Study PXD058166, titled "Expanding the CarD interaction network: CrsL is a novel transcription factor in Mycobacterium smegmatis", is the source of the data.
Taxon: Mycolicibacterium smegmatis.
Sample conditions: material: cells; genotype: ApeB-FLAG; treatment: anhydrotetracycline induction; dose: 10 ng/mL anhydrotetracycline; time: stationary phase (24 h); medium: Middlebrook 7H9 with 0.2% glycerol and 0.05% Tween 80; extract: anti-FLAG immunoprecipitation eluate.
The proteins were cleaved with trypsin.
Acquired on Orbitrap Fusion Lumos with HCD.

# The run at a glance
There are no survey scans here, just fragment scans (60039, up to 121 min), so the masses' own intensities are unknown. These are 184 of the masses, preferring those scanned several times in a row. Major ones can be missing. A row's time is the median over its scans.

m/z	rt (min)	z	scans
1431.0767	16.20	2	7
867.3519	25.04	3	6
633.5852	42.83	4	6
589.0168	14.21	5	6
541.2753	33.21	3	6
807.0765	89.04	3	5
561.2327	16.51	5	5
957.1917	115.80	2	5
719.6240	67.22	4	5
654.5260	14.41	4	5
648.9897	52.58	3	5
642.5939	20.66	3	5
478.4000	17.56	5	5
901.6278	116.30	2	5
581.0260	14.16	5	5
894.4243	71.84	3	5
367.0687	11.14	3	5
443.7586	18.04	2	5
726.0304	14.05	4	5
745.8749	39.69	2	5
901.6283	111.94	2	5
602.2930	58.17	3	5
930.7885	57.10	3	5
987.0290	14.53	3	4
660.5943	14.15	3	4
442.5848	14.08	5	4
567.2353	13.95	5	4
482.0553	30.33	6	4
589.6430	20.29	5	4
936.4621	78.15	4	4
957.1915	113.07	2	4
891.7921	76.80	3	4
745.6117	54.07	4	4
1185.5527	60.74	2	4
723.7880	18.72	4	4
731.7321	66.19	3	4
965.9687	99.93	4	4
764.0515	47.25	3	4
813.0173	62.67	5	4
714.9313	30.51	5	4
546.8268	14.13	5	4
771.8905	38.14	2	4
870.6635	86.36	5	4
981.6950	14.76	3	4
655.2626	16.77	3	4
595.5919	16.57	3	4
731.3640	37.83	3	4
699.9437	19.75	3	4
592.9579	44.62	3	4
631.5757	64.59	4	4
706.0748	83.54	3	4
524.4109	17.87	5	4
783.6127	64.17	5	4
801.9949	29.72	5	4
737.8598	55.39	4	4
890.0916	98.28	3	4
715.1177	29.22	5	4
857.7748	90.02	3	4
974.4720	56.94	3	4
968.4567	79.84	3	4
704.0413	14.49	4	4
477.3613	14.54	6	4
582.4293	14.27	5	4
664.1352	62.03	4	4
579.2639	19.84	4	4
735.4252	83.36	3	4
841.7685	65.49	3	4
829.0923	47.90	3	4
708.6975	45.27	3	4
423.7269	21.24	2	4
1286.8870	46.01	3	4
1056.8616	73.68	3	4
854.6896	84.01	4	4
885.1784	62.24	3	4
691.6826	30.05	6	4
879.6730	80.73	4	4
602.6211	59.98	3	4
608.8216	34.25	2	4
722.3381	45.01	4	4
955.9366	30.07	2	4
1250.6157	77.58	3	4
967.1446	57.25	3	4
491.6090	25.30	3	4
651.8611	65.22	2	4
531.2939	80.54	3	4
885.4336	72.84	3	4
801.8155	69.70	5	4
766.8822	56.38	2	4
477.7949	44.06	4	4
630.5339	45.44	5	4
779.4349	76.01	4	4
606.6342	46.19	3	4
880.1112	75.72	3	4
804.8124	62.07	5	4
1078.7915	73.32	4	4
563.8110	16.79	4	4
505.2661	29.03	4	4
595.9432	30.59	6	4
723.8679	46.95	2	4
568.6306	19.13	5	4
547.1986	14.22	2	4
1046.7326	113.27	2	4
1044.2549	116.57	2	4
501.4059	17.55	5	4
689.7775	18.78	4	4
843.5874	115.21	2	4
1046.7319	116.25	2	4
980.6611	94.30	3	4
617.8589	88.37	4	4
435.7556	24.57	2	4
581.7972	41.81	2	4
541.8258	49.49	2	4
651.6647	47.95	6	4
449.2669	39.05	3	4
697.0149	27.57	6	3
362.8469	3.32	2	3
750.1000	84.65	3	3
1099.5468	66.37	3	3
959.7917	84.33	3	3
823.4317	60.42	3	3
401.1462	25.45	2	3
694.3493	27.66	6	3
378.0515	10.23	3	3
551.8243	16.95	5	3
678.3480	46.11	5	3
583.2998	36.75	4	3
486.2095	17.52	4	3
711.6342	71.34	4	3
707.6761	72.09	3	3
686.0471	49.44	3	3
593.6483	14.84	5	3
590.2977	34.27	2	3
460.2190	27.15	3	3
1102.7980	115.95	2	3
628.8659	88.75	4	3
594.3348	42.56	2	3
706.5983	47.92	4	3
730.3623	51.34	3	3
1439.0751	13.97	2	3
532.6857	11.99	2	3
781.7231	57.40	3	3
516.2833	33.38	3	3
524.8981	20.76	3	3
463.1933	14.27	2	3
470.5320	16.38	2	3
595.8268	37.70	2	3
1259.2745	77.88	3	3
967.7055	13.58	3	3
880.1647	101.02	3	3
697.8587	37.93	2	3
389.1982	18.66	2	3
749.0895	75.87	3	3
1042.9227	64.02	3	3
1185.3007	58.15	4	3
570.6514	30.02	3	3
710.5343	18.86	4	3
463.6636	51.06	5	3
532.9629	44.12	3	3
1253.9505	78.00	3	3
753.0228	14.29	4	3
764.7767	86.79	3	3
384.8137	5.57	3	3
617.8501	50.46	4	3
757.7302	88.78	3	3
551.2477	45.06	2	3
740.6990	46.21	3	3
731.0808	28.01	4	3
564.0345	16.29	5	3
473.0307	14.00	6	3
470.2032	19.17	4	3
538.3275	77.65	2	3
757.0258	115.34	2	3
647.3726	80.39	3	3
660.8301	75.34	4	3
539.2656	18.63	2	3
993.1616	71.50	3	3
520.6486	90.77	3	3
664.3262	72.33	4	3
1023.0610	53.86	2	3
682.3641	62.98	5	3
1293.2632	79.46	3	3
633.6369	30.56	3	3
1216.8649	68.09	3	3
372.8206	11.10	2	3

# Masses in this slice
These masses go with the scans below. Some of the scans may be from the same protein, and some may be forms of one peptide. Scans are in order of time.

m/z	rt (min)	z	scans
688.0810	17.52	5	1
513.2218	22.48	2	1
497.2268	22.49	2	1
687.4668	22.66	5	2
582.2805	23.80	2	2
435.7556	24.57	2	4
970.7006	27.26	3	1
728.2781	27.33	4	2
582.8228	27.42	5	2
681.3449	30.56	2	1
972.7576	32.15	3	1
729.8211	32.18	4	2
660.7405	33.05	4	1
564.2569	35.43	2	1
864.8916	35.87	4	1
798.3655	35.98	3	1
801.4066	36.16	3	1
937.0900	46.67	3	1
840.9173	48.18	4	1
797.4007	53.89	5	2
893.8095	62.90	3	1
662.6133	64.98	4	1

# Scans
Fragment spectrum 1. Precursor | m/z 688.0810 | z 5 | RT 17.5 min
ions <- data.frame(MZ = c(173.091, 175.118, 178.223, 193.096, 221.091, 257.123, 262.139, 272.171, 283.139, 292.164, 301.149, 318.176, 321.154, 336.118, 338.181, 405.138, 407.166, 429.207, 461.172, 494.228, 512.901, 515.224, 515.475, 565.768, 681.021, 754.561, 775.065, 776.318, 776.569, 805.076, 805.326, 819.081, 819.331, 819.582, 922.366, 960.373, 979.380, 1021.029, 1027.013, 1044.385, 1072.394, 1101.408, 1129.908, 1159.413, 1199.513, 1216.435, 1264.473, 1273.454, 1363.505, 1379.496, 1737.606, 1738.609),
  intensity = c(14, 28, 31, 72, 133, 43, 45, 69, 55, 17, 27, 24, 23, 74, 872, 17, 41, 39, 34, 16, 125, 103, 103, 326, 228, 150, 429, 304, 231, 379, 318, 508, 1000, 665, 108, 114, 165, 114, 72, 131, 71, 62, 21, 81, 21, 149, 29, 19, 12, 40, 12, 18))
Proposed sequence: YGDSYEDRYDDGPHDDGPHDDRAPHTDYR
Certainty: very likely
Source protein: LGFP repeat protein (MSMEG_2739, A0QVY4)
Marked peaks: [(338.181, "y2"), (565.768, "y9++"), (221.091, "b2"), (512.901, "y13+++"), (336.118, "b3"), (193.096, "a2"), (407.166, "internal-DGPH"), (1379.496, "b11"), (1264.473, "b10"), (175.118, "y1"), (321.154, "y2-NH3"), (405.138, "b4-H2O")]

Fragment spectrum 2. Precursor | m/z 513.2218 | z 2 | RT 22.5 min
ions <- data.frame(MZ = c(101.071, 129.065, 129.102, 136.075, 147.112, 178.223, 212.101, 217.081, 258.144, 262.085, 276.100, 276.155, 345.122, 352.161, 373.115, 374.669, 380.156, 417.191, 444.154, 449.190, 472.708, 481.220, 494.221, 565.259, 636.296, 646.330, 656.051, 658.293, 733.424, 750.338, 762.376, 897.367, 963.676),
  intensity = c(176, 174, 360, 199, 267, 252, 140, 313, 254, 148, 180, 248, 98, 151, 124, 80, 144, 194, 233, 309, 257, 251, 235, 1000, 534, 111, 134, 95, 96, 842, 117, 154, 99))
Proposed sequence: GAM(+15.99)NAAW(+31.99)EK
Certainty: very likely
Source protein: LGFP repeat protein (MSMEG_2739, A0QVY4)
Marked peaks: [(565.259, "y4"), (750.338, "y6"), (636.296, "y5"), (129.102, "y1-H2O"), (449.190, "y7++"), (147.112, "y1"), (258.144, "y2-H2O"), (481.220, "parent-CH4SO++"), (276.155, "y2"), (494.221, "y3"), (444.154, "b5-NH3"), (417.191, "y7-CH4SO++"), (276.100, "b3"), (101.071, "a2"), (129.065, "b2"), (897.367, "y7"), (262.085, "internal-M(+15.99)N"), (212.101, "b3-CH4SO"), (373.115, "b4-NH3")]

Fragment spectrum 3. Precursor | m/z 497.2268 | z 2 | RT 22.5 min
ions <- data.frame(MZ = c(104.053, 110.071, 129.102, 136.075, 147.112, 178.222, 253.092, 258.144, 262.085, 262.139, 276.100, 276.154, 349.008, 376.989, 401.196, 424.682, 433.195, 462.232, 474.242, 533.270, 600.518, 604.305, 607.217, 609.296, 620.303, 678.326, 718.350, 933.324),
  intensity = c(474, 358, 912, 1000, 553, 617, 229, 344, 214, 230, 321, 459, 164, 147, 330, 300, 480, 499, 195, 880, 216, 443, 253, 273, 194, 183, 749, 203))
Compared with scan 2, this peptide measures about 31.99 Da lighter. The peaks in common include scan 2's b3, y1 and y2. Moved by the same mass, divided by the ion's charge: scan 2's y3 to 462.232, y4 to 533.270, y5 to 604.305, y6 to 718.350, y7++ to 433.195.
Proposed sequence: GAM(+15.99)NAAWEK
Certainty: near certain
Source protein: LGFP repeat protein (MSMEG_2739, A0QVY4)
Marked peaks: [(129.102, "y1-H2O"), (533.270, "y4"), (718.350, "y6"), (147.112, "y1"), (462.232, "y3"), (433.195, "y7++"), (104.053, "M immonium"), (276.154, "y2"), (604.305, "y5"), (258.144, "y2-H2O"), (401.196, "y7-CH4SO++"), (276.100, "b3"), (424.682, "y7-NH3++"), (262.085, "internal-M(+15.99)N")]

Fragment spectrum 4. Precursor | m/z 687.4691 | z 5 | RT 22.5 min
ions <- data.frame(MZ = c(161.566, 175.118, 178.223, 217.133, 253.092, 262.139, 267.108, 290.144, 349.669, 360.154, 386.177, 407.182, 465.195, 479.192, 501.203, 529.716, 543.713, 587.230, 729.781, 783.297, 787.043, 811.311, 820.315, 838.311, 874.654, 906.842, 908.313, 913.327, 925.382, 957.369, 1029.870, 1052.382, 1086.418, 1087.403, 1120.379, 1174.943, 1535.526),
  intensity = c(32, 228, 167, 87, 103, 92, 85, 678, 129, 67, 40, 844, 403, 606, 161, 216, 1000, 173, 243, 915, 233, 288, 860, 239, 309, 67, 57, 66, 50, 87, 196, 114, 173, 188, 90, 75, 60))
Proposed sequence: NRDDGFDHEPFDDDHYDDHYDDRHDDR
Certainty: near certain
Source protein: LGFP repeat protein (MSMEG_2739, A0QVY4)
Marked peaks: [(543.713, "b9++"), (783.297, "y18+++"), (820.315, "b7"), (407.182, "y6++"), (290.144, "y2"), (479.192, "b8++"), (811.311, "y12++"), (729.781, "y11++"), (838.311, "b14++"), (175.118, "y1"), (1086.418, "b9"), (501.203, "b4"), (349.669, "y5++"), (1052.382, "y16++"), (253.092, "internal-DH"), (957.369, "b8"), (267.108, "internal-HE"), (906.842, "b15++"), (360.154, "internal-PFD"), (386.177, "b3")]

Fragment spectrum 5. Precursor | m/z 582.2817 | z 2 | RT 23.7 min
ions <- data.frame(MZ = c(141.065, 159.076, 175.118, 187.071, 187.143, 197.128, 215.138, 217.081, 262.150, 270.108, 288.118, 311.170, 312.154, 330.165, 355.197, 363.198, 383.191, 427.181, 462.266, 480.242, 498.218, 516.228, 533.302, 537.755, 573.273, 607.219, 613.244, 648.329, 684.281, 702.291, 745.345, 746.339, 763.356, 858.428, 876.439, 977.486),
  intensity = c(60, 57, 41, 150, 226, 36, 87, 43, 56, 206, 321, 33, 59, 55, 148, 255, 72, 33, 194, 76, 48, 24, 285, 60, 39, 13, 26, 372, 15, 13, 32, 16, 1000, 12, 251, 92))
Proposed sequence: ADTLDDAVTSR
Certainty: near certain
Source protein: LGFP repeat protein (MSMEG_2739, A0QVY4)
Marked peaks: [(763.356, "y7"), (648.329, "y6"), (288.118, "b3"), (533.302, "y5"), (363.198, "y3"), (876.439, "y8"), (187.143, "internal-TL-CO"), (270.108, "b3-H2O"), (462.266, "y4"), (187.071, "b2"), (977.486, "y9"), (215.138, "internal-TL"), (480.242, "y9-H2O++"), (383.191, "b4-H2O"), (537.755, "y10-H2O++"), (312.154, "internal-DTL-H2O"), (159.076, "a2"), (262.150, "y2"), (330.165, "internal-DTL"), (498.218, "b5-H2O"), (217.081, "internal-DT"), (175.118, "y1"), (573.273, "parent-H2O++"), (197.128, "internal-TL-H2O"), (745.345, "y7-H2O"), (613.244, "b6-H2O"), (516.228, "b5"), (684.281, "b7-H2O"), (702.291, "b7"), (858.428, "y8-H2O")]

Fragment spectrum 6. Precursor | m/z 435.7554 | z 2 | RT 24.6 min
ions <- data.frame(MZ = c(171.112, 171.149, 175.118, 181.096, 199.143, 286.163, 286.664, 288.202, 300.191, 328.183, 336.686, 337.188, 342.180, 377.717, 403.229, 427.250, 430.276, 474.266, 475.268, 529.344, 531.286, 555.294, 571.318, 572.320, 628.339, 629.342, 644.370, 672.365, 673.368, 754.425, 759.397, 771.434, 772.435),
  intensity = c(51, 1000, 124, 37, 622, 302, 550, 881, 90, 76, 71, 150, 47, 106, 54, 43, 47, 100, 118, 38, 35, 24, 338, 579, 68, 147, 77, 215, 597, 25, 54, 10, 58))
Proposed sequence: VVTPADLR
Certainty: near certain
Source protein: LGFP repeat protein (MSMEG_2739, A0QVY4)
Marked peaks: [(171.149, "a2"), (288.202, "y2"), (199.143, "b2"), (571.318, "y5"), (286.163, "y5++"), (672.365, "y6"), (175.118, "y1"), (474.266, "y4"), (300.191, "b3"), (336.686, "y6++"), (403.229, "y3"), (771.434, "y7")]

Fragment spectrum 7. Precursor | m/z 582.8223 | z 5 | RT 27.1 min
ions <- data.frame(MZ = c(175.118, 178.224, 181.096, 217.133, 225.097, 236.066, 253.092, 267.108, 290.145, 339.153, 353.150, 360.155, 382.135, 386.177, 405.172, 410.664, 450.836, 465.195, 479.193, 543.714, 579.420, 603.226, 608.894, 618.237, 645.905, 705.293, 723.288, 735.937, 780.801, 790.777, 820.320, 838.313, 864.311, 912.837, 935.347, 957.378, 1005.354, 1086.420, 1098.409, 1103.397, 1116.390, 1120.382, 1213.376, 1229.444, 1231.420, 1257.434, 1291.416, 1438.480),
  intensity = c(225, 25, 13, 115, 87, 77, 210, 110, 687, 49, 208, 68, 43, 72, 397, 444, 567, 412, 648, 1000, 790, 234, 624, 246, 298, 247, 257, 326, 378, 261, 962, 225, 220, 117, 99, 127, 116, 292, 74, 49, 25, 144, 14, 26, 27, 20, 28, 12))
Compared with scan 4, the neutral mass is about 523.23 Da lighter. Shared peaks include that scan's b7, b8, b8++, b9, b9++, b14++, y1 and y2. Shifted by that mass, divided by the ion's charge: that scan's y16++ to 790.777 (y12++ here), y18+++ to 608.894 (y14+++ here).
Proposed sequence: NRDDGFDHEPFDDDHYDDHYDDR
Certainty: near certain
Source protein: LGFP repeat protein (MSMEG_2739, A0QVY4)
Marked peaks: [(543.714, "b9++"), (820.320, "b7"), (579.420, "parent-NH3^5"), (290.145, "y2"), (479.193, "b8++"), (608.894, "y14+++"), (450.836, "y10+++"), (410.664, "b7++"), (405.172, "y3"), (780.801, "b13++"), (735.937, "b18+++"), (1086.420, "b9"), (790.777, "y12++"), (723.288, "b12++"), (705.293, "b6"), (618.237, "y9++"), (175.118, "y1"), (838.313, "b14++"), (864.311, "y13++"), (253.092, "internal-DH"), (353.150, "b6++"), (957.378, "b8"), (912.837, "y14++"), (267.108, "internal-HE"), (935.347, "y7"), (225.097, "internal-DH-CO"), (1098.409, "y8"), (386.177, "b3"), (360.155, "internal-PFD"), (1103.397, "b18++"), (382.135, "internal-DHE")]

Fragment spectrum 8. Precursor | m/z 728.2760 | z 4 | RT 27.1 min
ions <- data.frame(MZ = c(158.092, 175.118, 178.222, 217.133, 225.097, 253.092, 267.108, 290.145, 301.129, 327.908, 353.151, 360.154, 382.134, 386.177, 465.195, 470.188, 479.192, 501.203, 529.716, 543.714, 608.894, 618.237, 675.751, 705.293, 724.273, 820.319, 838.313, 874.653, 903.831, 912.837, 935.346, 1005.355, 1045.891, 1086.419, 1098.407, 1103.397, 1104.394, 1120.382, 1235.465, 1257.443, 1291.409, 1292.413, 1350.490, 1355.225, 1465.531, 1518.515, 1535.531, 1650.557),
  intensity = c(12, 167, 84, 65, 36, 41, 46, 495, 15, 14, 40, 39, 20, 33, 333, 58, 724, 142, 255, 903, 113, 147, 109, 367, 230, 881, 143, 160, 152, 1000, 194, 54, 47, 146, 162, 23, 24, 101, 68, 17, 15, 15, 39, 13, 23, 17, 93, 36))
The same neutral mass as scan 7, in a different charge state and at about the same time. Shared peaks include scan 7's b18++, y1, y2, y7, y8, y9++, y14++ and y14+++.
Proposed sequence: NRDDGFDHEPFDDDHYDDHYDDR
Certainty: near certain
Source protein: LGFP repeat protein (MSMEG_2739, A0QVY4)
Marked peaks: [(912.837, "y14++"), (543.714, "b9++"), (820.319, "b7"), (479.192, "b8++"), (290.145, "y2"), (705.293, "b6"), (935.346, "y7"), (175.118, "y1"), (1098.407, "y8"), (903.831, "y14-H2O++"), (618.237, "y9++"), (1086.419, "b9"), (838.313, "b14++"), (501.203, "b4"), (608.894, "y14+++"), (675.751, "y10++"), (1235.465, "y9"), (470.188, "b8-H2O++"), (1045.891, "b17++"), (267.108, "internal-HE"), (253.092, "internal-DH"), (353.151, "b6++"), (360.154, "internal-PFD"), (1350.490, "y10"), (225.097, "internal-DH-CO"), (386.177, "b3"), (1103.397, "b18++"), (1465.531, "y11"), (382.134, "internal-DHE"), (301.129, "internal-HY"), (158.092, "y1-NH3")]

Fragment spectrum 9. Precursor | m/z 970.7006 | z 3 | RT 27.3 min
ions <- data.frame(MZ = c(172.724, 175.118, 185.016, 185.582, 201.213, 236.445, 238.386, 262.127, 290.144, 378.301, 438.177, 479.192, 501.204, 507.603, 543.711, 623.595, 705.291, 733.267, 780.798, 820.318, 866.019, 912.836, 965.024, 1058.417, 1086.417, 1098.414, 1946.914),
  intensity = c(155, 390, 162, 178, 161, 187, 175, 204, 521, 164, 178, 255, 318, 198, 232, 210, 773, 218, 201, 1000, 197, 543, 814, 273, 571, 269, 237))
Same neutral mass as scan 7, at another charge and at about the same time. Recurring here: that scan's b8++, b9, b9++, b13++, y1, y2, y8 and y14++.
Proposed sequence: NRDDGFDHEPFDDDHYDDHYDDR
Certainty: very likely
Source protein: LGFP repeat protein (MSMEG_2739, A0QVY4)
Marked peaks: [(820.318, "b7"), (965.024, "parent-NH3+++"), (705.291, "b6"), (1086.417, "b9"), (912.836, "y14++"), (290.144, "y2"), (175.118, "y1"), (501.204, "b4"), (1058.417, "a9"), (1098.414, "y8"), (479.192, "b8++"), (543.711, "b9++"), (733.267, "y11++"), (780.798, "b13++")]

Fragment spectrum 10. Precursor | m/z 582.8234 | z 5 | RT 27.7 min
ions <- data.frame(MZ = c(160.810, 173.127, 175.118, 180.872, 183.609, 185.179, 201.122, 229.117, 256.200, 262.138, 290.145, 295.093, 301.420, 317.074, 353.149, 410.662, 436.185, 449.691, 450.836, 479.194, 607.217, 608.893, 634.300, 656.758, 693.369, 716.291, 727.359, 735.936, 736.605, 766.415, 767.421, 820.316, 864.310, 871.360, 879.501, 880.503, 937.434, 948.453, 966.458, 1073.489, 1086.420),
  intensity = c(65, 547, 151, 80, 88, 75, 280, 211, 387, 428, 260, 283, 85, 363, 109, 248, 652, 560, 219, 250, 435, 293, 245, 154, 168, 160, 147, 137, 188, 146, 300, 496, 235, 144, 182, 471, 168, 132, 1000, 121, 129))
Same neutral mass as scan 9, at another charge and at about the same time. The peaks in common include scan 9's b7, b8++, b9, y1 and y2.
Proposed sequence: NRDDGFDHEPFDDDHYDDHYDDR
Certainty: very likely
Source protein: LGFP repeat protein (MSMEG_2739, A0QVY4)
Marked peaks: [(820.316, "b7"), (608.893, "y14+++"), (290.145, "y2"), (479.194, "b8++"), (410.662, "b7++"), (864.310, "y13++"), (450.836, "y10+++"), (175.118, "y1"), (735.936, "b18+++"), (1086.420, "b9"), (353.149, "b6++")]

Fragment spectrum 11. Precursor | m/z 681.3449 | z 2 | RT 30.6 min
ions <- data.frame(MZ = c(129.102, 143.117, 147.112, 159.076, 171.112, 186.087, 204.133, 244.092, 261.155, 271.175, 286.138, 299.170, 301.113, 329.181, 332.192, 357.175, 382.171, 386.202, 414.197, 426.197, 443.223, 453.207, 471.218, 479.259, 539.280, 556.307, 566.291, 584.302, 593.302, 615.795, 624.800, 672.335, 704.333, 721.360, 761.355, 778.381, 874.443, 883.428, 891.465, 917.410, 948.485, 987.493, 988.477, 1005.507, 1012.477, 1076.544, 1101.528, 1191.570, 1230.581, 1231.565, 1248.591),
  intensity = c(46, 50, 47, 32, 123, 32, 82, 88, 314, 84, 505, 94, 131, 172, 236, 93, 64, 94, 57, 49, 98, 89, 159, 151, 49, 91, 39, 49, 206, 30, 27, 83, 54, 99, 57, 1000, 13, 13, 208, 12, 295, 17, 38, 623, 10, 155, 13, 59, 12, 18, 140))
Proposed sequence: IGDAGGLGQNFAGGK
Certainty: near certain
Source protein: LGFP repeat protein (MSMEG_2739, A0QVY4)
Marked peaks: [(778.381, "y8"), (1005.507, "y11"), (286.138, "b3"), (261.155, "y3"), (948.485, "y10"), (332.192, "y4"), (891.465, "y9"), (593.302, "y6"), (329.181, "a4"), (471.218, "b6"), (1076.544, "y12"), (479.259, "y5"), (1248.591, "y14"), (301.113, "internal-GDAG"), (171.112, "b2"), (721.360, "y7"), (443.223, "a6"), (386.202, "a5"), (299.170, "internal-LGQ"), (357.175, "b4"), (556.307, "a7"), (453.207, "b6-H2O"), (244.092, "internal-GDA"), (672.335, "parent-H2O++"), (204.133, "y2"), (1191.570, "y13"), (414.197, "b5"), (761.355, "y8-NH3"), (704.333, "y7-NH3"), (143.117, "a2"), (584.302, "b7"), (147.112, "y1"), (129.102, "y1-H2O"), (566.291, "b7-H2O"), (988.477, "y11-NH3"), (186.087, "internal-GQ"), (615.795, "y14-H2O++"), (624.800, "y14++"), (1231.565, "y14-NH3"), (874.443, "y9-NH3"), (1101.528, "b12"), (883.428, "b10"), (1230.581, "y14-H2O"), (1012.477, "b11-H2O")]

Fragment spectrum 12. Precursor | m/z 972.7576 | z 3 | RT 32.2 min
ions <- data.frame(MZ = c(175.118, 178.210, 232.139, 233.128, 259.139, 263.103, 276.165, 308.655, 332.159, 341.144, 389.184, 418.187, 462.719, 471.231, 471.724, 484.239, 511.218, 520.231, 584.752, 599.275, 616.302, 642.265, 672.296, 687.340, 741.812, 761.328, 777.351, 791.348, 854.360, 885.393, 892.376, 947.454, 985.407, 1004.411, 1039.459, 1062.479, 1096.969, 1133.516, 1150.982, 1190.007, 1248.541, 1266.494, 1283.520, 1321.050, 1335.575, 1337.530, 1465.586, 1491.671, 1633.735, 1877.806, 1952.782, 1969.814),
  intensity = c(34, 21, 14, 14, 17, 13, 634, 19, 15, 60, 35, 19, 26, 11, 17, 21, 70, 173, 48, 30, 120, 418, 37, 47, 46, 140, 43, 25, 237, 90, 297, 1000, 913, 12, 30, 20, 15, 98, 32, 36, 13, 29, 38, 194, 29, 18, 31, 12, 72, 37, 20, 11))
Proposed sequence: FDADRYRDEDAAGVSDADPYAPGADTR
Certainty: near certain
Source protein: LGFP repeat protein (MSMEG_2739, A0QVY4)
Marked peaks: [(947.454, "y9"), (985.407, "b18++"), (276.165, "y2"), (642.265, "b10++"), (892.376, "b16++"), (1321.050, "b25++"), (520.231, "b8++"), (616.302, "y6"), (1133.516, "y11"), (885.393, "y25+++"), (1633.735, "y17"), (341.144, "internal-PGAD"), (584.752, "b9++"), (687.340, "y7"), (741.812, "b13++"), (1283.520, "b10"), (1877.806, "y19"), (389.184, "internal-YAPG"), (175.118, "y1"), (1150.982, "b21++"), (1465.586, "b13-NH3"), (1039.459, "b8"), (599.275, "y6-NH3"), (1266.494, "b10-NH3"), (1335.575, "y13"), (462.719, "b7++"), (791.348, "b14++"), (1952.782, "b18-NH3"), (1062.479, "y10"), (308.655, "y6++"), (1337.530, "b11-NH3"), (259.139, "y2-NH3"), (332.159, "internal-PYA"), (263.103, "b2"), (1248.541, "y12"), (1491.671, "y15"), (1969.814, "b18")]

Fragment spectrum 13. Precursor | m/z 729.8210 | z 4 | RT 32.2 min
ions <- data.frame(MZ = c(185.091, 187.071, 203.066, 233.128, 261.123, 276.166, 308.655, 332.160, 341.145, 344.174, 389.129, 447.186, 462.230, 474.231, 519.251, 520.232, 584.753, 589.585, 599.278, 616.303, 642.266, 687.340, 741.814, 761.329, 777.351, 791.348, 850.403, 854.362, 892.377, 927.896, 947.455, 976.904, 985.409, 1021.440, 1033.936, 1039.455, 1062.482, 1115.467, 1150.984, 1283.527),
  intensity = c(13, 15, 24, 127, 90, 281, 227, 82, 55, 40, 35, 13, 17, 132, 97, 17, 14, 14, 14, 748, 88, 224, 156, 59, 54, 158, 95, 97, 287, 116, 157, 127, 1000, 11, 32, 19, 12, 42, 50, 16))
The same neutral mass as scan 12, at another charge and at about the same time. Recurring here: scan 12's b18++, b21++, y2, y6, y6++, y7, y9 and y10.
Proposed sequence: FDADRYRDEDAAGVSDADPYAPGADTR
Certainty: near certain
Source protein: LGFP repeat protein (MSMEG_2739, A0QVY4)
Marked peaks: [(985.409, "b18++"), (616.303, "y6"), (892.377, "b16++"), (276.166, "y2"), (308.655, "y6++"), (687.340, "y7"), (791.348, "b14++"), (947.455, "y9"), (741.814, "b13++"), (474.231, "y9++"), (233.128, "internal-PY-CO"), (976.904, "b18-NH3++"), (927.896, "b17++"), (519.251, "y5"), (850.403, "y8"), (261.123, "internal-PY"), (642.266, "b10++"), (332.160, "internal-PYA"), (341.145, "internal-PGAD"), (1150.984, "b21++"), (1115.467, "b20++"), (344.174, "y7++"), (389.129, "internal-SDAD"), (1033.936, "b19++"), (203.066, "internal-SD"), (1039.455, "b8"), (462.230, "y4"), (520.232, "b8++"), (1283.527, "b10"), (187.071, "internal-DA"), (599.278, "y6-NH3"), (584.753, "b9++"), (447.186, "internal-ADPY"), (1062.482, "y10"), (1021.440, "b8-H2O")]

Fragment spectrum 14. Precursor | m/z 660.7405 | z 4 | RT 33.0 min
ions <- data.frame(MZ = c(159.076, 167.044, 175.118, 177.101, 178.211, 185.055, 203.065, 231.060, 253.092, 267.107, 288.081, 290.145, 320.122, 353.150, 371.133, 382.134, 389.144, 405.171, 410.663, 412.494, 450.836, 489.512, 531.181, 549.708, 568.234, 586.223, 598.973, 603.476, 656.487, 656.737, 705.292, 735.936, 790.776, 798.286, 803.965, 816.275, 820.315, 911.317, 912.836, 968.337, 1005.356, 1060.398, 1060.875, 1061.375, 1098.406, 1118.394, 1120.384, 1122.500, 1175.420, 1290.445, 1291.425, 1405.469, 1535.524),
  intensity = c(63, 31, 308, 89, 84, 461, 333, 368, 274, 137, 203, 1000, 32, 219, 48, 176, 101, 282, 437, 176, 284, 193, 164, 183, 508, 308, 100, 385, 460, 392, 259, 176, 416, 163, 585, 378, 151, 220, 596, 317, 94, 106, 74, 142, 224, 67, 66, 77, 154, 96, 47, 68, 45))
Relative to scan 8, this peptide measures about 270.14 Da lighter. The peaks in common include that scan's y1, y2, y8 and y14++. Shifted by that mass: scan 8's b4 to 231.060 (b2 here), b9 to 816.275 (b7 here).
Proposed sequence: DDGFDHEPFDDDHYDDHYDDR
Certainty: near certain
Source protein: LGFP repeat protein (MSMEG_2739, A0QVY4)
Marked peaks: [(290.145, "y2"), (912.836, "y14++"), (803.965, "y19+++"), (568.234, "y4"), (656.487, "parent-NH3++++"), (410.663, "y6++"), (790.776, "y12++"), (656.737, "parent-NH3++++ iso1"), (816.275, "b7"), (231.060, "b2"), (203.065, "a2"), (175.118, "y1"), (450.836, "y10+++"), (405.171, "y3"), (253.092, "internal-DH"), (705.292, "y5"), (1098.406, "y8"), (353.150, "y5++"), (288.081, "b3"), (549.708, "y8++"), (412.494, "y9+++"), (735.936, "y17+++"), (382.134, "internal-DHE"), (531.181, "internal-DDHY"), (1175.420, "b10"), (820.315, "y6"), (267.107, "internal-HE"), (1060.398, "b9"), (1290.445, "b11"), (1405.469, "b12"), (1118.394, "b18++"), (320.122, "internal-DGF")]

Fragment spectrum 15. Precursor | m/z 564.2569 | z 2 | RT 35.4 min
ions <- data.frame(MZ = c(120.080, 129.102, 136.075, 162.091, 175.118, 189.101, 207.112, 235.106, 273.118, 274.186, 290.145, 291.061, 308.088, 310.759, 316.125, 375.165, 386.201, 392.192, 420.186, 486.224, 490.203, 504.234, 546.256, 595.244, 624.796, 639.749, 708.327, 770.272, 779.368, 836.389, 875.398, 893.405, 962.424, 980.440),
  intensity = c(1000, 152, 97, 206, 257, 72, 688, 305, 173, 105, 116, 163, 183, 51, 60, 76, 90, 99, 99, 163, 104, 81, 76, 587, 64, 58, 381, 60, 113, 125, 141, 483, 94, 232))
Proposed sequence: FSGGAISW(+31.99)DR
Certainty: very likely
Source protein: LGFP repeat protein (MSMEG_2739, A0QVY4)
Marked peaks: [(120.080, "F immonium"), (207.112, "a2"), (595.244, "y4"), (893.405, "y8"), (708.327, "y5"), (235.106, "b2"), (175.118, "y1"), (980.440, "y9"), (273.118, "y2-NH3"), (875.398, "y8-H2O"), (836.389, "y7"), (290.145, "y2"), (779.368, "y6"), (490.203, "y3-H2O"), (420.186, "b5"), (392.192, "a5"), (962.424, "y9-H2O")]

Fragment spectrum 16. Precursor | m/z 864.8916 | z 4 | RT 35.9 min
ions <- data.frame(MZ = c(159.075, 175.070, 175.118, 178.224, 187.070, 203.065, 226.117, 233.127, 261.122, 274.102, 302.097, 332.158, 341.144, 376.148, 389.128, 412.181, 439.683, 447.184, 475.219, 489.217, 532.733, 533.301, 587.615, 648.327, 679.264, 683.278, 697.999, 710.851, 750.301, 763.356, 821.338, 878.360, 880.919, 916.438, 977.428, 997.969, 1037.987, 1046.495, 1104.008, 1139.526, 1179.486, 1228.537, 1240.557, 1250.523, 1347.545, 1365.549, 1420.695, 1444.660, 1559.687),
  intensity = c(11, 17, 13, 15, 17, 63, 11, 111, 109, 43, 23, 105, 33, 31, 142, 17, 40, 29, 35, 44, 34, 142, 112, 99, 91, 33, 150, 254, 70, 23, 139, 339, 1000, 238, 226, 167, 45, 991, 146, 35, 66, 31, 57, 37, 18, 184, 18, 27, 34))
Compared with scan 5, the neutral mass is about 2292.99 Da heavier. Shared peaks include that scan's y1, y5, y6 and y7.
Proposed sequence: YRDEDAAGVSDADPYAPGADTRADTLDDAVTSR
Certainty: near certain
Source protein: LGFP repeat protein (MSMEG_2739, A0QVY4)
Marked peaks: [(880.919, "y17++"), (1046.495, "y20++"), (878.360, "b8"), (710.851, "y13++"), (916.438, "y18++"), (977.428, "b9"), (1365.549, "b13"), (997.969, "y19++"), (697.999, "y20+++"), (1104.008, "y21++"), (389.128, "internal-SDAD"), (533.301, "y5"), (821.338, "b7"), (587.615, "y17+++"), (233.127, "internal-PY-CO"), (261.122, "internal-PY"), (332.158, "internal-PYA"), (648.327, "y6"), (679.264, "b5"), (750.301, "b6"), (1179.486, "b11"), (203.065, "internal-SD"), (1240.557, "y24++"), (1037.987, "y20-NH3++"), (489.217, "b9++"), (274.102, "internal-SDA"), (439.683, "b8++"), (1250.523, "b12"), (1139.526, "y22++"), (532.733, "b10++"), (341.144, "internal-PGAD"), (683.278, "b13++"), (376.148, "internal-DPY"), (447.184, "internal-ADPY"), (302.097, "internal-DAD"), (763.356, "y7"), (1420.695, "y13"), (1347.545, "b13-H2O"), (175.070, "internal-SD-CO"), (187.070, "internal-DA"), (175.118, "y1"), (226.117, "internal-APG"), (159.075, "internal-DA-CO")]

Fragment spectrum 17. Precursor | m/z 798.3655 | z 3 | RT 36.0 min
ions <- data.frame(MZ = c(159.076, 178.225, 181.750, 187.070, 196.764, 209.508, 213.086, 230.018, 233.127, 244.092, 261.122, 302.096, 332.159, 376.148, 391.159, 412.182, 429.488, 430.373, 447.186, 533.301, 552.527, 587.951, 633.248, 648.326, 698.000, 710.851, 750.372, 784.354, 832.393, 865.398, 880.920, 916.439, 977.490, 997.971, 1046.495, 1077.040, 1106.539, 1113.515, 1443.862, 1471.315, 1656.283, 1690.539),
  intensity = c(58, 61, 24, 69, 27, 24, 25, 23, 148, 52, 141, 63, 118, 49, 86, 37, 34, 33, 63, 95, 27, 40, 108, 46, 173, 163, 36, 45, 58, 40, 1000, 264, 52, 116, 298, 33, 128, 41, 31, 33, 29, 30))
Against scan 16, this peptide measures about 1063.46 Da lighter. The peaks in common include scan 16's y5, y6, y13++, y17++, y18++, y19++, y20++ and y20+++.
Proposed sequence: DADPYAPGADTRADTLDDAVTSR
Certainty: very likely
Source protein: LGFP repeat protein (MSMEG_2739, A0QVY4)
Marked peaks: [(880.920, "y17++"), (1046.495, "y20++"), (916.439, "y18++"), (698.000, "y20+++"), (710.851, "y13++"), (233.127, "internal-PY-CO"), (261.122, "internal-PY"), (332.159, "internal-PYA"), (997.971, "y19++"), (633.248, "b6"), (533.301, "y5"), (187.070, "b2"), (447.186, "internal-ADPY"), (302.096, "b3"), (832.393, "y16++"), (159.076, "a2"), (244.092, "internal-GAD"), (977.490, "y9"), (376.148, "internal-DPY"), (648.326, "y6"), (213.086, "internal-DP")]

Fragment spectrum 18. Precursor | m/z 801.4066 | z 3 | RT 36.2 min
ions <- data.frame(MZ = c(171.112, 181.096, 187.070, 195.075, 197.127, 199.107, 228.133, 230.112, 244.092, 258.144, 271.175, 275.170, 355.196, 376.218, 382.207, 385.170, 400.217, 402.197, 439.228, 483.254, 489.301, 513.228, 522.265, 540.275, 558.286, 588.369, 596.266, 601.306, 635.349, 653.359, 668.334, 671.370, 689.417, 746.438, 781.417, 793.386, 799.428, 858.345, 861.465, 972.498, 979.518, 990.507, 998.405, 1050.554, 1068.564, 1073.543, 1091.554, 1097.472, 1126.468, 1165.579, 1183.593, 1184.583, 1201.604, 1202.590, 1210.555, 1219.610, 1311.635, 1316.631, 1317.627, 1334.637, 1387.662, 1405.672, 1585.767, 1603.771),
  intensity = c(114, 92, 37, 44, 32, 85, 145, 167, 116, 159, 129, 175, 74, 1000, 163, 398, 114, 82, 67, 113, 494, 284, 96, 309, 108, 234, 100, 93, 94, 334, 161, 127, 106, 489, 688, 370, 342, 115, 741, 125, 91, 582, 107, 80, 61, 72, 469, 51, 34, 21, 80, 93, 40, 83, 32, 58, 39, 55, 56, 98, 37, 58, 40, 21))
Proposed sequence: LGGATGTLGAPTADQTEDGTVITQK
Certainty: near certain
Source protein: LGFP repeat protein (MSMEG_2739, A0QVY4)
Marked peaks: [(376.218, "y3"), (861.465, "y8"), (781.417, "b10-H2O"), (990.507, "y9"), (489.301, "y4"), (746.438, "y7"), (1091.554, "y10"), (385.170, "internal-PTAD"), (793.386, "y15-H2O++"), (799.428, "b10"), (653.359, "b8-H2O"), (540.275, "b7-H2O"), (513.228, "internal-PTADQ"), (588.369, "y5"), (275.170, "y2"), (230.112, "internal-QT"), (382.207, "b5-H2O"), (258.144, "y2-NH3"), (228.133, "b3"), (671.370, "b8"), (972.498, "y9-H2O"), (244.092, "internal-DQ"), (400.217, "b5"), (171.112, "b2"), (558.286, "b7"), (689.417, "y6"), (1334.637, "y12"), (601.306, "y11-H2O++"), (181.096, "internal-PT-H2O"), (979.518, "b12-H2O"), (199.107, "internal-PT"), (1202.590, "y11-NH3"), (1183.593, "b14"), (1050.554, "b13-H2O"), (1073.543, "y10-H2O"), (439.228, "b6-H2O"), (1068.564, "b13"), (1219.610, "y11"), (1405.672, "y13"), (1317.627, "y12-H2O iso1"), (1316.631, "y12-H2O"), (1201.604, "y11-H2O"), (1585.767, "y15-H2O"), (187.070, "internal-AD"), (1387.662, "y13-H2O"), (1165.579, "b14-H2O"), (1603.771, "y15")]

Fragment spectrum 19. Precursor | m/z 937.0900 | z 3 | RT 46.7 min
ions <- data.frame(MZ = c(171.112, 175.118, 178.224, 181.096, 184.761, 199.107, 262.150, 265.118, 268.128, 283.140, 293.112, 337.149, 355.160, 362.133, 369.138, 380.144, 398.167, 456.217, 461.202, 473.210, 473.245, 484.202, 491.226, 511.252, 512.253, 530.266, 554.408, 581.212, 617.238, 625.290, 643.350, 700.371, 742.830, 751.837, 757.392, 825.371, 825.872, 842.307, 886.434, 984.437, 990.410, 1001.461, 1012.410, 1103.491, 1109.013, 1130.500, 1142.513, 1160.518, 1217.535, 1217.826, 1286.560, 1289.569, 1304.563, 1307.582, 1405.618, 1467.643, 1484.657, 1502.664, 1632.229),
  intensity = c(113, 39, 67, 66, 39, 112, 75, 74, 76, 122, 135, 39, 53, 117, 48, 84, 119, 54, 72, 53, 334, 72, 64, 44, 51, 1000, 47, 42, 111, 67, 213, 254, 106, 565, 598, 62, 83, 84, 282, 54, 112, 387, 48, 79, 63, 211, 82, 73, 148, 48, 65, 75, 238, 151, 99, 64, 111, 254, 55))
Proposed sequence: YESVGGPQGDLGFPTSSEDEGGLGPNSR
Certainty: near certain
Source protein: LGFP repeat protein (MSMEG_2739, A0QVY4)
Marked peaks: [(530.266, "y5"), (757.392, "y8"), (751.837, "y15++"), (1001.461, "y10"), (473.245, "y4"), (886.434, "y9"), (700.371, "y7"), (1502.664, "y15"), (1304.563, "y13"), (643.350, "y6"), (1130.500, "y11"), (1307.582, "b13"), (1217.535, "y12"), (293.112, "b2"), (283.140, "internal-GPQ"), (398.167, "internal-PQGD"), (362.133, "b3-H2O"), (171.112, "internal-LG"), (990.410, "b10"), (199.107, "internal-PT"), (1484.657, "y15-H2O"), (617.238, "internal-PTSSED"), (742.830, "y15-H2O++"), (1405.618, "y14"), (380.144, "b3"), (825.872, "y16++ iso1"), (1142.513, "b12-H2O"), (1103.491, "b11"), (1289.569, "b13-H2O"), (262.150, "y2"), (265.118, "a2"), (1160.518, "b12"), (461.202, "b4-H2O"), (181.096, "internal-PT-H2O"), (1286.560, "y13-H2O"), (825.371, "y16++"), (984.437, "y10-NH3"), (456.217, "y4-NH3"), (512.253, "y5-H2O"), (511.252, "internal-PQGDL"), (175.118, "y1")]

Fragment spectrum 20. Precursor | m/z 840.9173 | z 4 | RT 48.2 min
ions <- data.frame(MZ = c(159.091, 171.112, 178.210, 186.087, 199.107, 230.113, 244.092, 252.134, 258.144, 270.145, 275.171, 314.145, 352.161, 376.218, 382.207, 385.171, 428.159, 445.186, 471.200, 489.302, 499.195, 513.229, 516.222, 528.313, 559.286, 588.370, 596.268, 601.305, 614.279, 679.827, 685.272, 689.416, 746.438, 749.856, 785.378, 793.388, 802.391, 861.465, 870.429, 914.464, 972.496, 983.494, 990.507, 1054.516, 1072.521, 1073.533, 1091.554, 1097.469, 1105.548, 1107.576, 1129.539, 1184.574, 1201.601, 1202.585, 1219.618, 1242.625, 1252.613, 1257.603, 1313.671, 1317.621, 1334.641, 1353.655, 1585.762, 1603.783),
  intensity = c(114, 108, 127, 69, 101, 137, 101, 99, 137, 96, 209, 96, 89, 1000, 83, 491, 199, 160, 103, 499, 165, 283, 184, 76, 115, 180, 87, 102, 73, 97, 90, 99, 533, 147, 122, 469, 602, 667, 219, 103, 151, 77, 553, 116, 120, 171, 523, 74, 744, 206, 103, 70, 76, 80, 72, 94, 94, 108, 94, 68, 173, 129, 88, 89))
Against scan 18, this peptide measures about 958.44 Da heavier. Recurring here: that scan's y6, y7, y8, y9, y10, y11, y12 and y15. Shifted by that mass: scan 18's b2 to 1129.539 (b11 here).
Proposed sequence: GAMNAAWEKLGGATGTLGAPTADQTEDGTVITQK
Certainty: near certain
Source protein: LGFP repeat protein (MSMEG_2739, A0QVY4)
Marked peaks: [(376.218, "y3"), (861.465, "y8"), (802.391, "y15++"), (990.507, "y9"), (746.438, "y7"), (1091.554, "y10"), (489.302, "y4"), (385.171, "internal-PTAD"), (793.388, "y15-H2O++"), (513.229, "internal-PTADQ"), (870.429, "b19-H2O++"), (275.171, "y2"), (428.159, "b5-NH3"), (516.222, "b6"), (588.370, "y5"), (1334.641, "y12"), (499.195, "b6-NH3"), (445.186, "b5"), (972.496, "y9-H2O"), (749.856, "b16-H2O++"), (230.113, "internal-QT"), (258.144, "y2-NH3"), (1072.521, "b10"), (1054.516, "b10-H2O"), (159.091, "W immonium"), (171.112, "internal-LG"), (1257.603, "b13"), (1129.539, "b11"), (601.305, "y11-H2O++"), (244.092, "internal-DQ"), (199.107, "internal-PT"), (252.134, "internal-APT-H2O"), (689.416, "y6"), (679.827, "b14++"), (270.145, "internal-APT"), (685.272, "b7-NH3"), (1603.783, "y15"), (1585.762, "y15-H2O"), (1202.585, "y11-NH3"), (1201.601, "y25++"), (614.279, "internal-PTADQT"), (1219.618, "y11"), (186.087, "internal-NA"), (1317.621, "y12-NH3")]

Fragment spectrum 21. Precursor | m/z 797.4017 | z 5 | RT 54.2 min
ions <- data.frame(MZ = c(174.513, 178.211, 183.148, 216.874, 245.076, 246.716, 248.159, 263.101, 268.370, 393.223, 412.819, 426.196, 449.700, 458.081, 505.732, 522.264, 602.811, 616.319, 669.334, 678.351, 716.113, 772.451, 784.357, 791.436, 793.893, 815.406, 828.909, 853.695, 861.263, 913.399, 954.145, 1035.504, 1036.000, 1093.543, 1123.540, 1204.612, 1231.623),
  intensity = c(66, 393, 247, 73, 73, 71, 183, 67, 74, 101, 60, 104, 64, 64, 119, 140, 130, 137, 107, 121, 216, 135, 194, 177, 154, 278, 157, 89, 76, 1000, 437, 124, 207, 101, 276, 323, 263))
Proposed sequence: HAAIEFDEPIPSATALHLPLDDPQEAPDGYPIKADTK
Certainty: very likely
Source protein: LGFP repeat protein (MSMEG_2739, A0QVY4)
Marked peaks: [(913.399, "b8"), (954.145, "y27+++"), (1204.612, "y11"), (815.406, "y15++"), (1123.540, "b10"), (1036.000, "y19++ iso1"), (784.357, "b7"), (248.159, "y2"), (522.264, "b5"), (772.451, "y7"), (602.811, "y11++"), (1035.504, "y19++"), (505.732, "b9++"), (669.334, "b6"), (426.196, "internal-PQEA"), (393.223, "b4"), (245.076, "internal-DE"), (263.101, "internal-FD")]

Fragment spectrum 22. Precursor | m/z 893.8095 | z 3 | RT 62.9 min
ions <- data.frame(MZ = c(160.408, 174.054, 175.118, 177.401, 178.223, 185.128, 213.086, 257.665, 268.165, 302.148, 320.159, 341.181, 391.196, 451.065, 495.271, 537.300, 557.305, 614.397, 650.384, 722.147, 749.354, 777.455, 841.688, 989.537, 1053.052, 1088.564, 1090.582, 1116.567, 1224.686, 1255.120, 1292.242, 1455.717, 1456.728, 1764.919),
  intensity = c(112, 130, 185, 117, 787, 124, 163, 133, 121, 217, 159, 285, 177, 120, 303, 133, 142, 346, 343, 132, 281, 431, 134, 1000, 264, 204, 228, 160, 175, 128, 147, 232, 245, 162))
Proposed sequence: IATFAAPDKPVIFW(+31.99)TPDYGAVIVR
Certainty: toss-up
Source protein: LGFP repeat protein (MSMEG_2739, A0QVY4), if the peptide is right
Marked peaks: [(989.537, "y9"), (777.455, "y7"), (614.397, "y6"), (650.384, "internal-PDKPVI"), (495.271, "y9++"), (341.181, "internal-PDK"), (1053.052, "y18++"), (1456.728, "y12 iso1"), (1455.717, "y12"), (1090.582, "y10"), (302.148, "internal-ATF-H2O"), (1088.564, "y19++"), (175.118, "y1"), (391.196, "internal-ATFA"), (1224.686, "b12"), (213.086, "internal-PD"), (1764.919, "y15"), (320.159, "internal-ATF"), (557.305, "b6-H2O"), (537.300, "internal-PDKPV"), (185.128, "b2"), (268.165, "b3-H2O")]

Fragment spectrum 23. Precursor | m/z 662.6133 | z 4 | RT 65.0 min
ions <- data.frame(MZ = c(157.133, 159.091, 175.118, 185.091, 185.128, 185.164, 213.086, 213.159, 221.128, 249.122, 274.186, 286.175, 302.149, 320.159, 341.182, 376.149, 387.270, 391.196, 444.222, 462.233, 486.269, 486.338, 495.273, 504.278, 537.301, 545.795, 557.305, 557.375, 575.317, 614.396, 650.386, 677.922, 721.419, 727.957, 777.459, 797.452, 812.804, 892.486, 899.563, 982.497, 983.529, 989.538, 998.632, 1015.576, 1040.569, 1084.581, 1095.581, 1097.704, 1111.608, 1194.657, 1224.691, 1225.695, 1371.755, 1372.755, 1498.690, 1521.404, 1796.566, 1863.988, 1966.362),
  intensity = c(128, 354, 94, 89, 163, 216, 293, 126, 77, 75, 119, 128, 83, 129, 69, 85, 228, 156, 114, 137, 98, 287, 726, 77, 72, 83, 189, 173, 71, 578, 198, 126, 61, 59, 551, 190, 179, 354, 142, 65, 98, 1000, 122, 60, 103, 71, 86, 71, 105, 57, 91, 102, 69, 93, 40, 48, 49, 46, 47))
Proposed sequence: IATFAAPDKPVIFWTPDYGAVIVR
Certainty: near certain
Source protein: LGFP repeat protein (MSMEG_2739, A0QVY4)
Marked peaks: [(989.538, "y9"), (495.273, "y9++"), (614.396, "y6"), (777.459, "y7"), (892.486, "y8"), (159.091, "W immonium"), (213.086, "internal-PD"), (486.338, "y4"), (387.270, "y3"), (650.386, "internal-PDKPVI"), (557.305, "b6-H2O"), (557.375, "y5"), (185.128, "b2"), (391.196, "internal-ATFA"), (320.159, "internal-ATF"), (157.133, "a2"), (286.175, "b3"), (274.186, "y2"), (1111.608, "b11"), (1225.695, "b12 iso1"), (486.269, "b5-H2O"), (175.118, "y1"), (1372.755, "b13 iso1"), (1224.691, "b12"), (185.091, "internal-PD-CO"), (376.149, "internal-PDY"), (545.795, "y10++"), (302.149, "internal-ATF-H2O"), (504.278, "b5"), (221.128, "internal-TF-CO"), (249.122, "internal-TF"), (537.301, "internal-PDKPV"), (575.317, "b6"), (1371.755, "b13"), (341.182, "internal-PDK")]
Probably mixed in: LVLGVHYPTDVVTGVVVGALVGKAVGK (4+), giving b2 213.159, y10 899.563, y11 998.632, b10 1095.581, y12 1097.704

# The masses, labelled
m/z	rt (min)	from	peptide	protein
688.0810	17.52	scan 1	YGDSYEDRYDDGPHDDGPHDDRAPHTDYR	LGFP repeat protein (A0QVY4)
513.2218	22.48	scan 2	GAM(+15.99)NAAW(+31.99)EK	LGFP repeat protein (A0QVY4)
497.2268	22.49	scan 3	GAM(+15.99)NAAWEK	LGFP repeat protein (A0QVY4)
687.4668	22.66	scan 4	NRDDGFDHEPFDDDHYDDHYDDRHDDR	LGFP repeat protein (A0QVY4)
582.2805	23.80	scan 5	ADTLDDAVTSR	LGFP repeat protein (A0QVY4)
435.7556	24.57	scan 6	VVTPADLR	LGFP repeat protein (A0QVY4)
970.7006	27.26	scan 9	NRDDGFDHEPFDDDHYDDHYDDR	LGFP repeat protein (A0QVY4)
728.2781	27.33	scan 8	NRDDGFDHEPFDDDHYDDHYDDR	LGFP repeat protein (A0QVY4)
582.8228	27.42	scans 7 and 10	NRDDGFDHEPFDDDHYDDHYDDR	LGFP repeat protein (A0QVY4)
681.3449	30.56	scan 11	IGDAGGLGQNFAGGK	LGFP repeat protein (A0QVY4)
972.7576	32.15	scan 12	FDADRYRDEDAAGVSDADPYAPGADTR	LGFP repeat protein (A0QVY4)
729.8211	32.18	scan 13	FDADRYRDEDAAGVSDADPYAPGADTR	LGFP repeat protein (A0QVY4)
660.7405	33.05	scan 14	DDGFDHEPFDDDHYDDHYDDR	LGFP repeat protein (A0QVY4)
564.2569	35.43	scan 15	FSGGAISW(+31.99)DR	LGFP repeat protein (A0QVY4)
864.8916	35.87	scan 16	YRDEDAAGVSDADPYAPGADTRADTLDDAVTSR	LGFP repeat protein (A0QVY4)
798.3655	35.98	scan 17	DADPYAPGADTRADTLDDAVTSR	LGFP repeat protein (A0QVY4)
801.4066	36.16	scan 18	LGGATGTLGAPTADQTEDGTVITQK	LGFP repeat protein (A0QVY4)
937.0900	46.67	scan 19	YESVGGPQGDLGFPTSSEDEGGLGPNSR	LGFP repeat protein (A0QVY4)
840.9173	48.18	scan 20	GAMNAAWEKLGGATGTLGAPTADQTEDGTVITQK	LGFP repeat protein (A0QVY4)
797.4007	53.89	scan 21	HAAIEFDEPIPSATALHLPLDDPQEAPDGYPIKADTK	LGFP repeat protein (A0QVY4)
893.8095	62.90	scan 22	IATFAAPDKPVIFW(+31.99)TPDYGAVIVR (only a guess)	LGFP repeat protein (A0QVY4), if the peptide is right
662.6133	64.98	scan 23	IATFAAPDKPVIFWTPDYGAVIVR	LGFP repeat protein (A0QVY4)

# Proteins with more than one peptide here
- Scans 1, 2, 3, 4, 5, 6, 7, 8, 9, 10, 11, 12, 13, 14, 15, 16, 17, 18, 19, 20, 21 and 23: 17 peptides of LGFP repeat protein (MSMEG_2739, A0QVY4). These scans cover residues 249-263, 283-378, 455-510, 514-551, 724-731 and 739-775 of its 811 residues. Scan 22 may belong here too.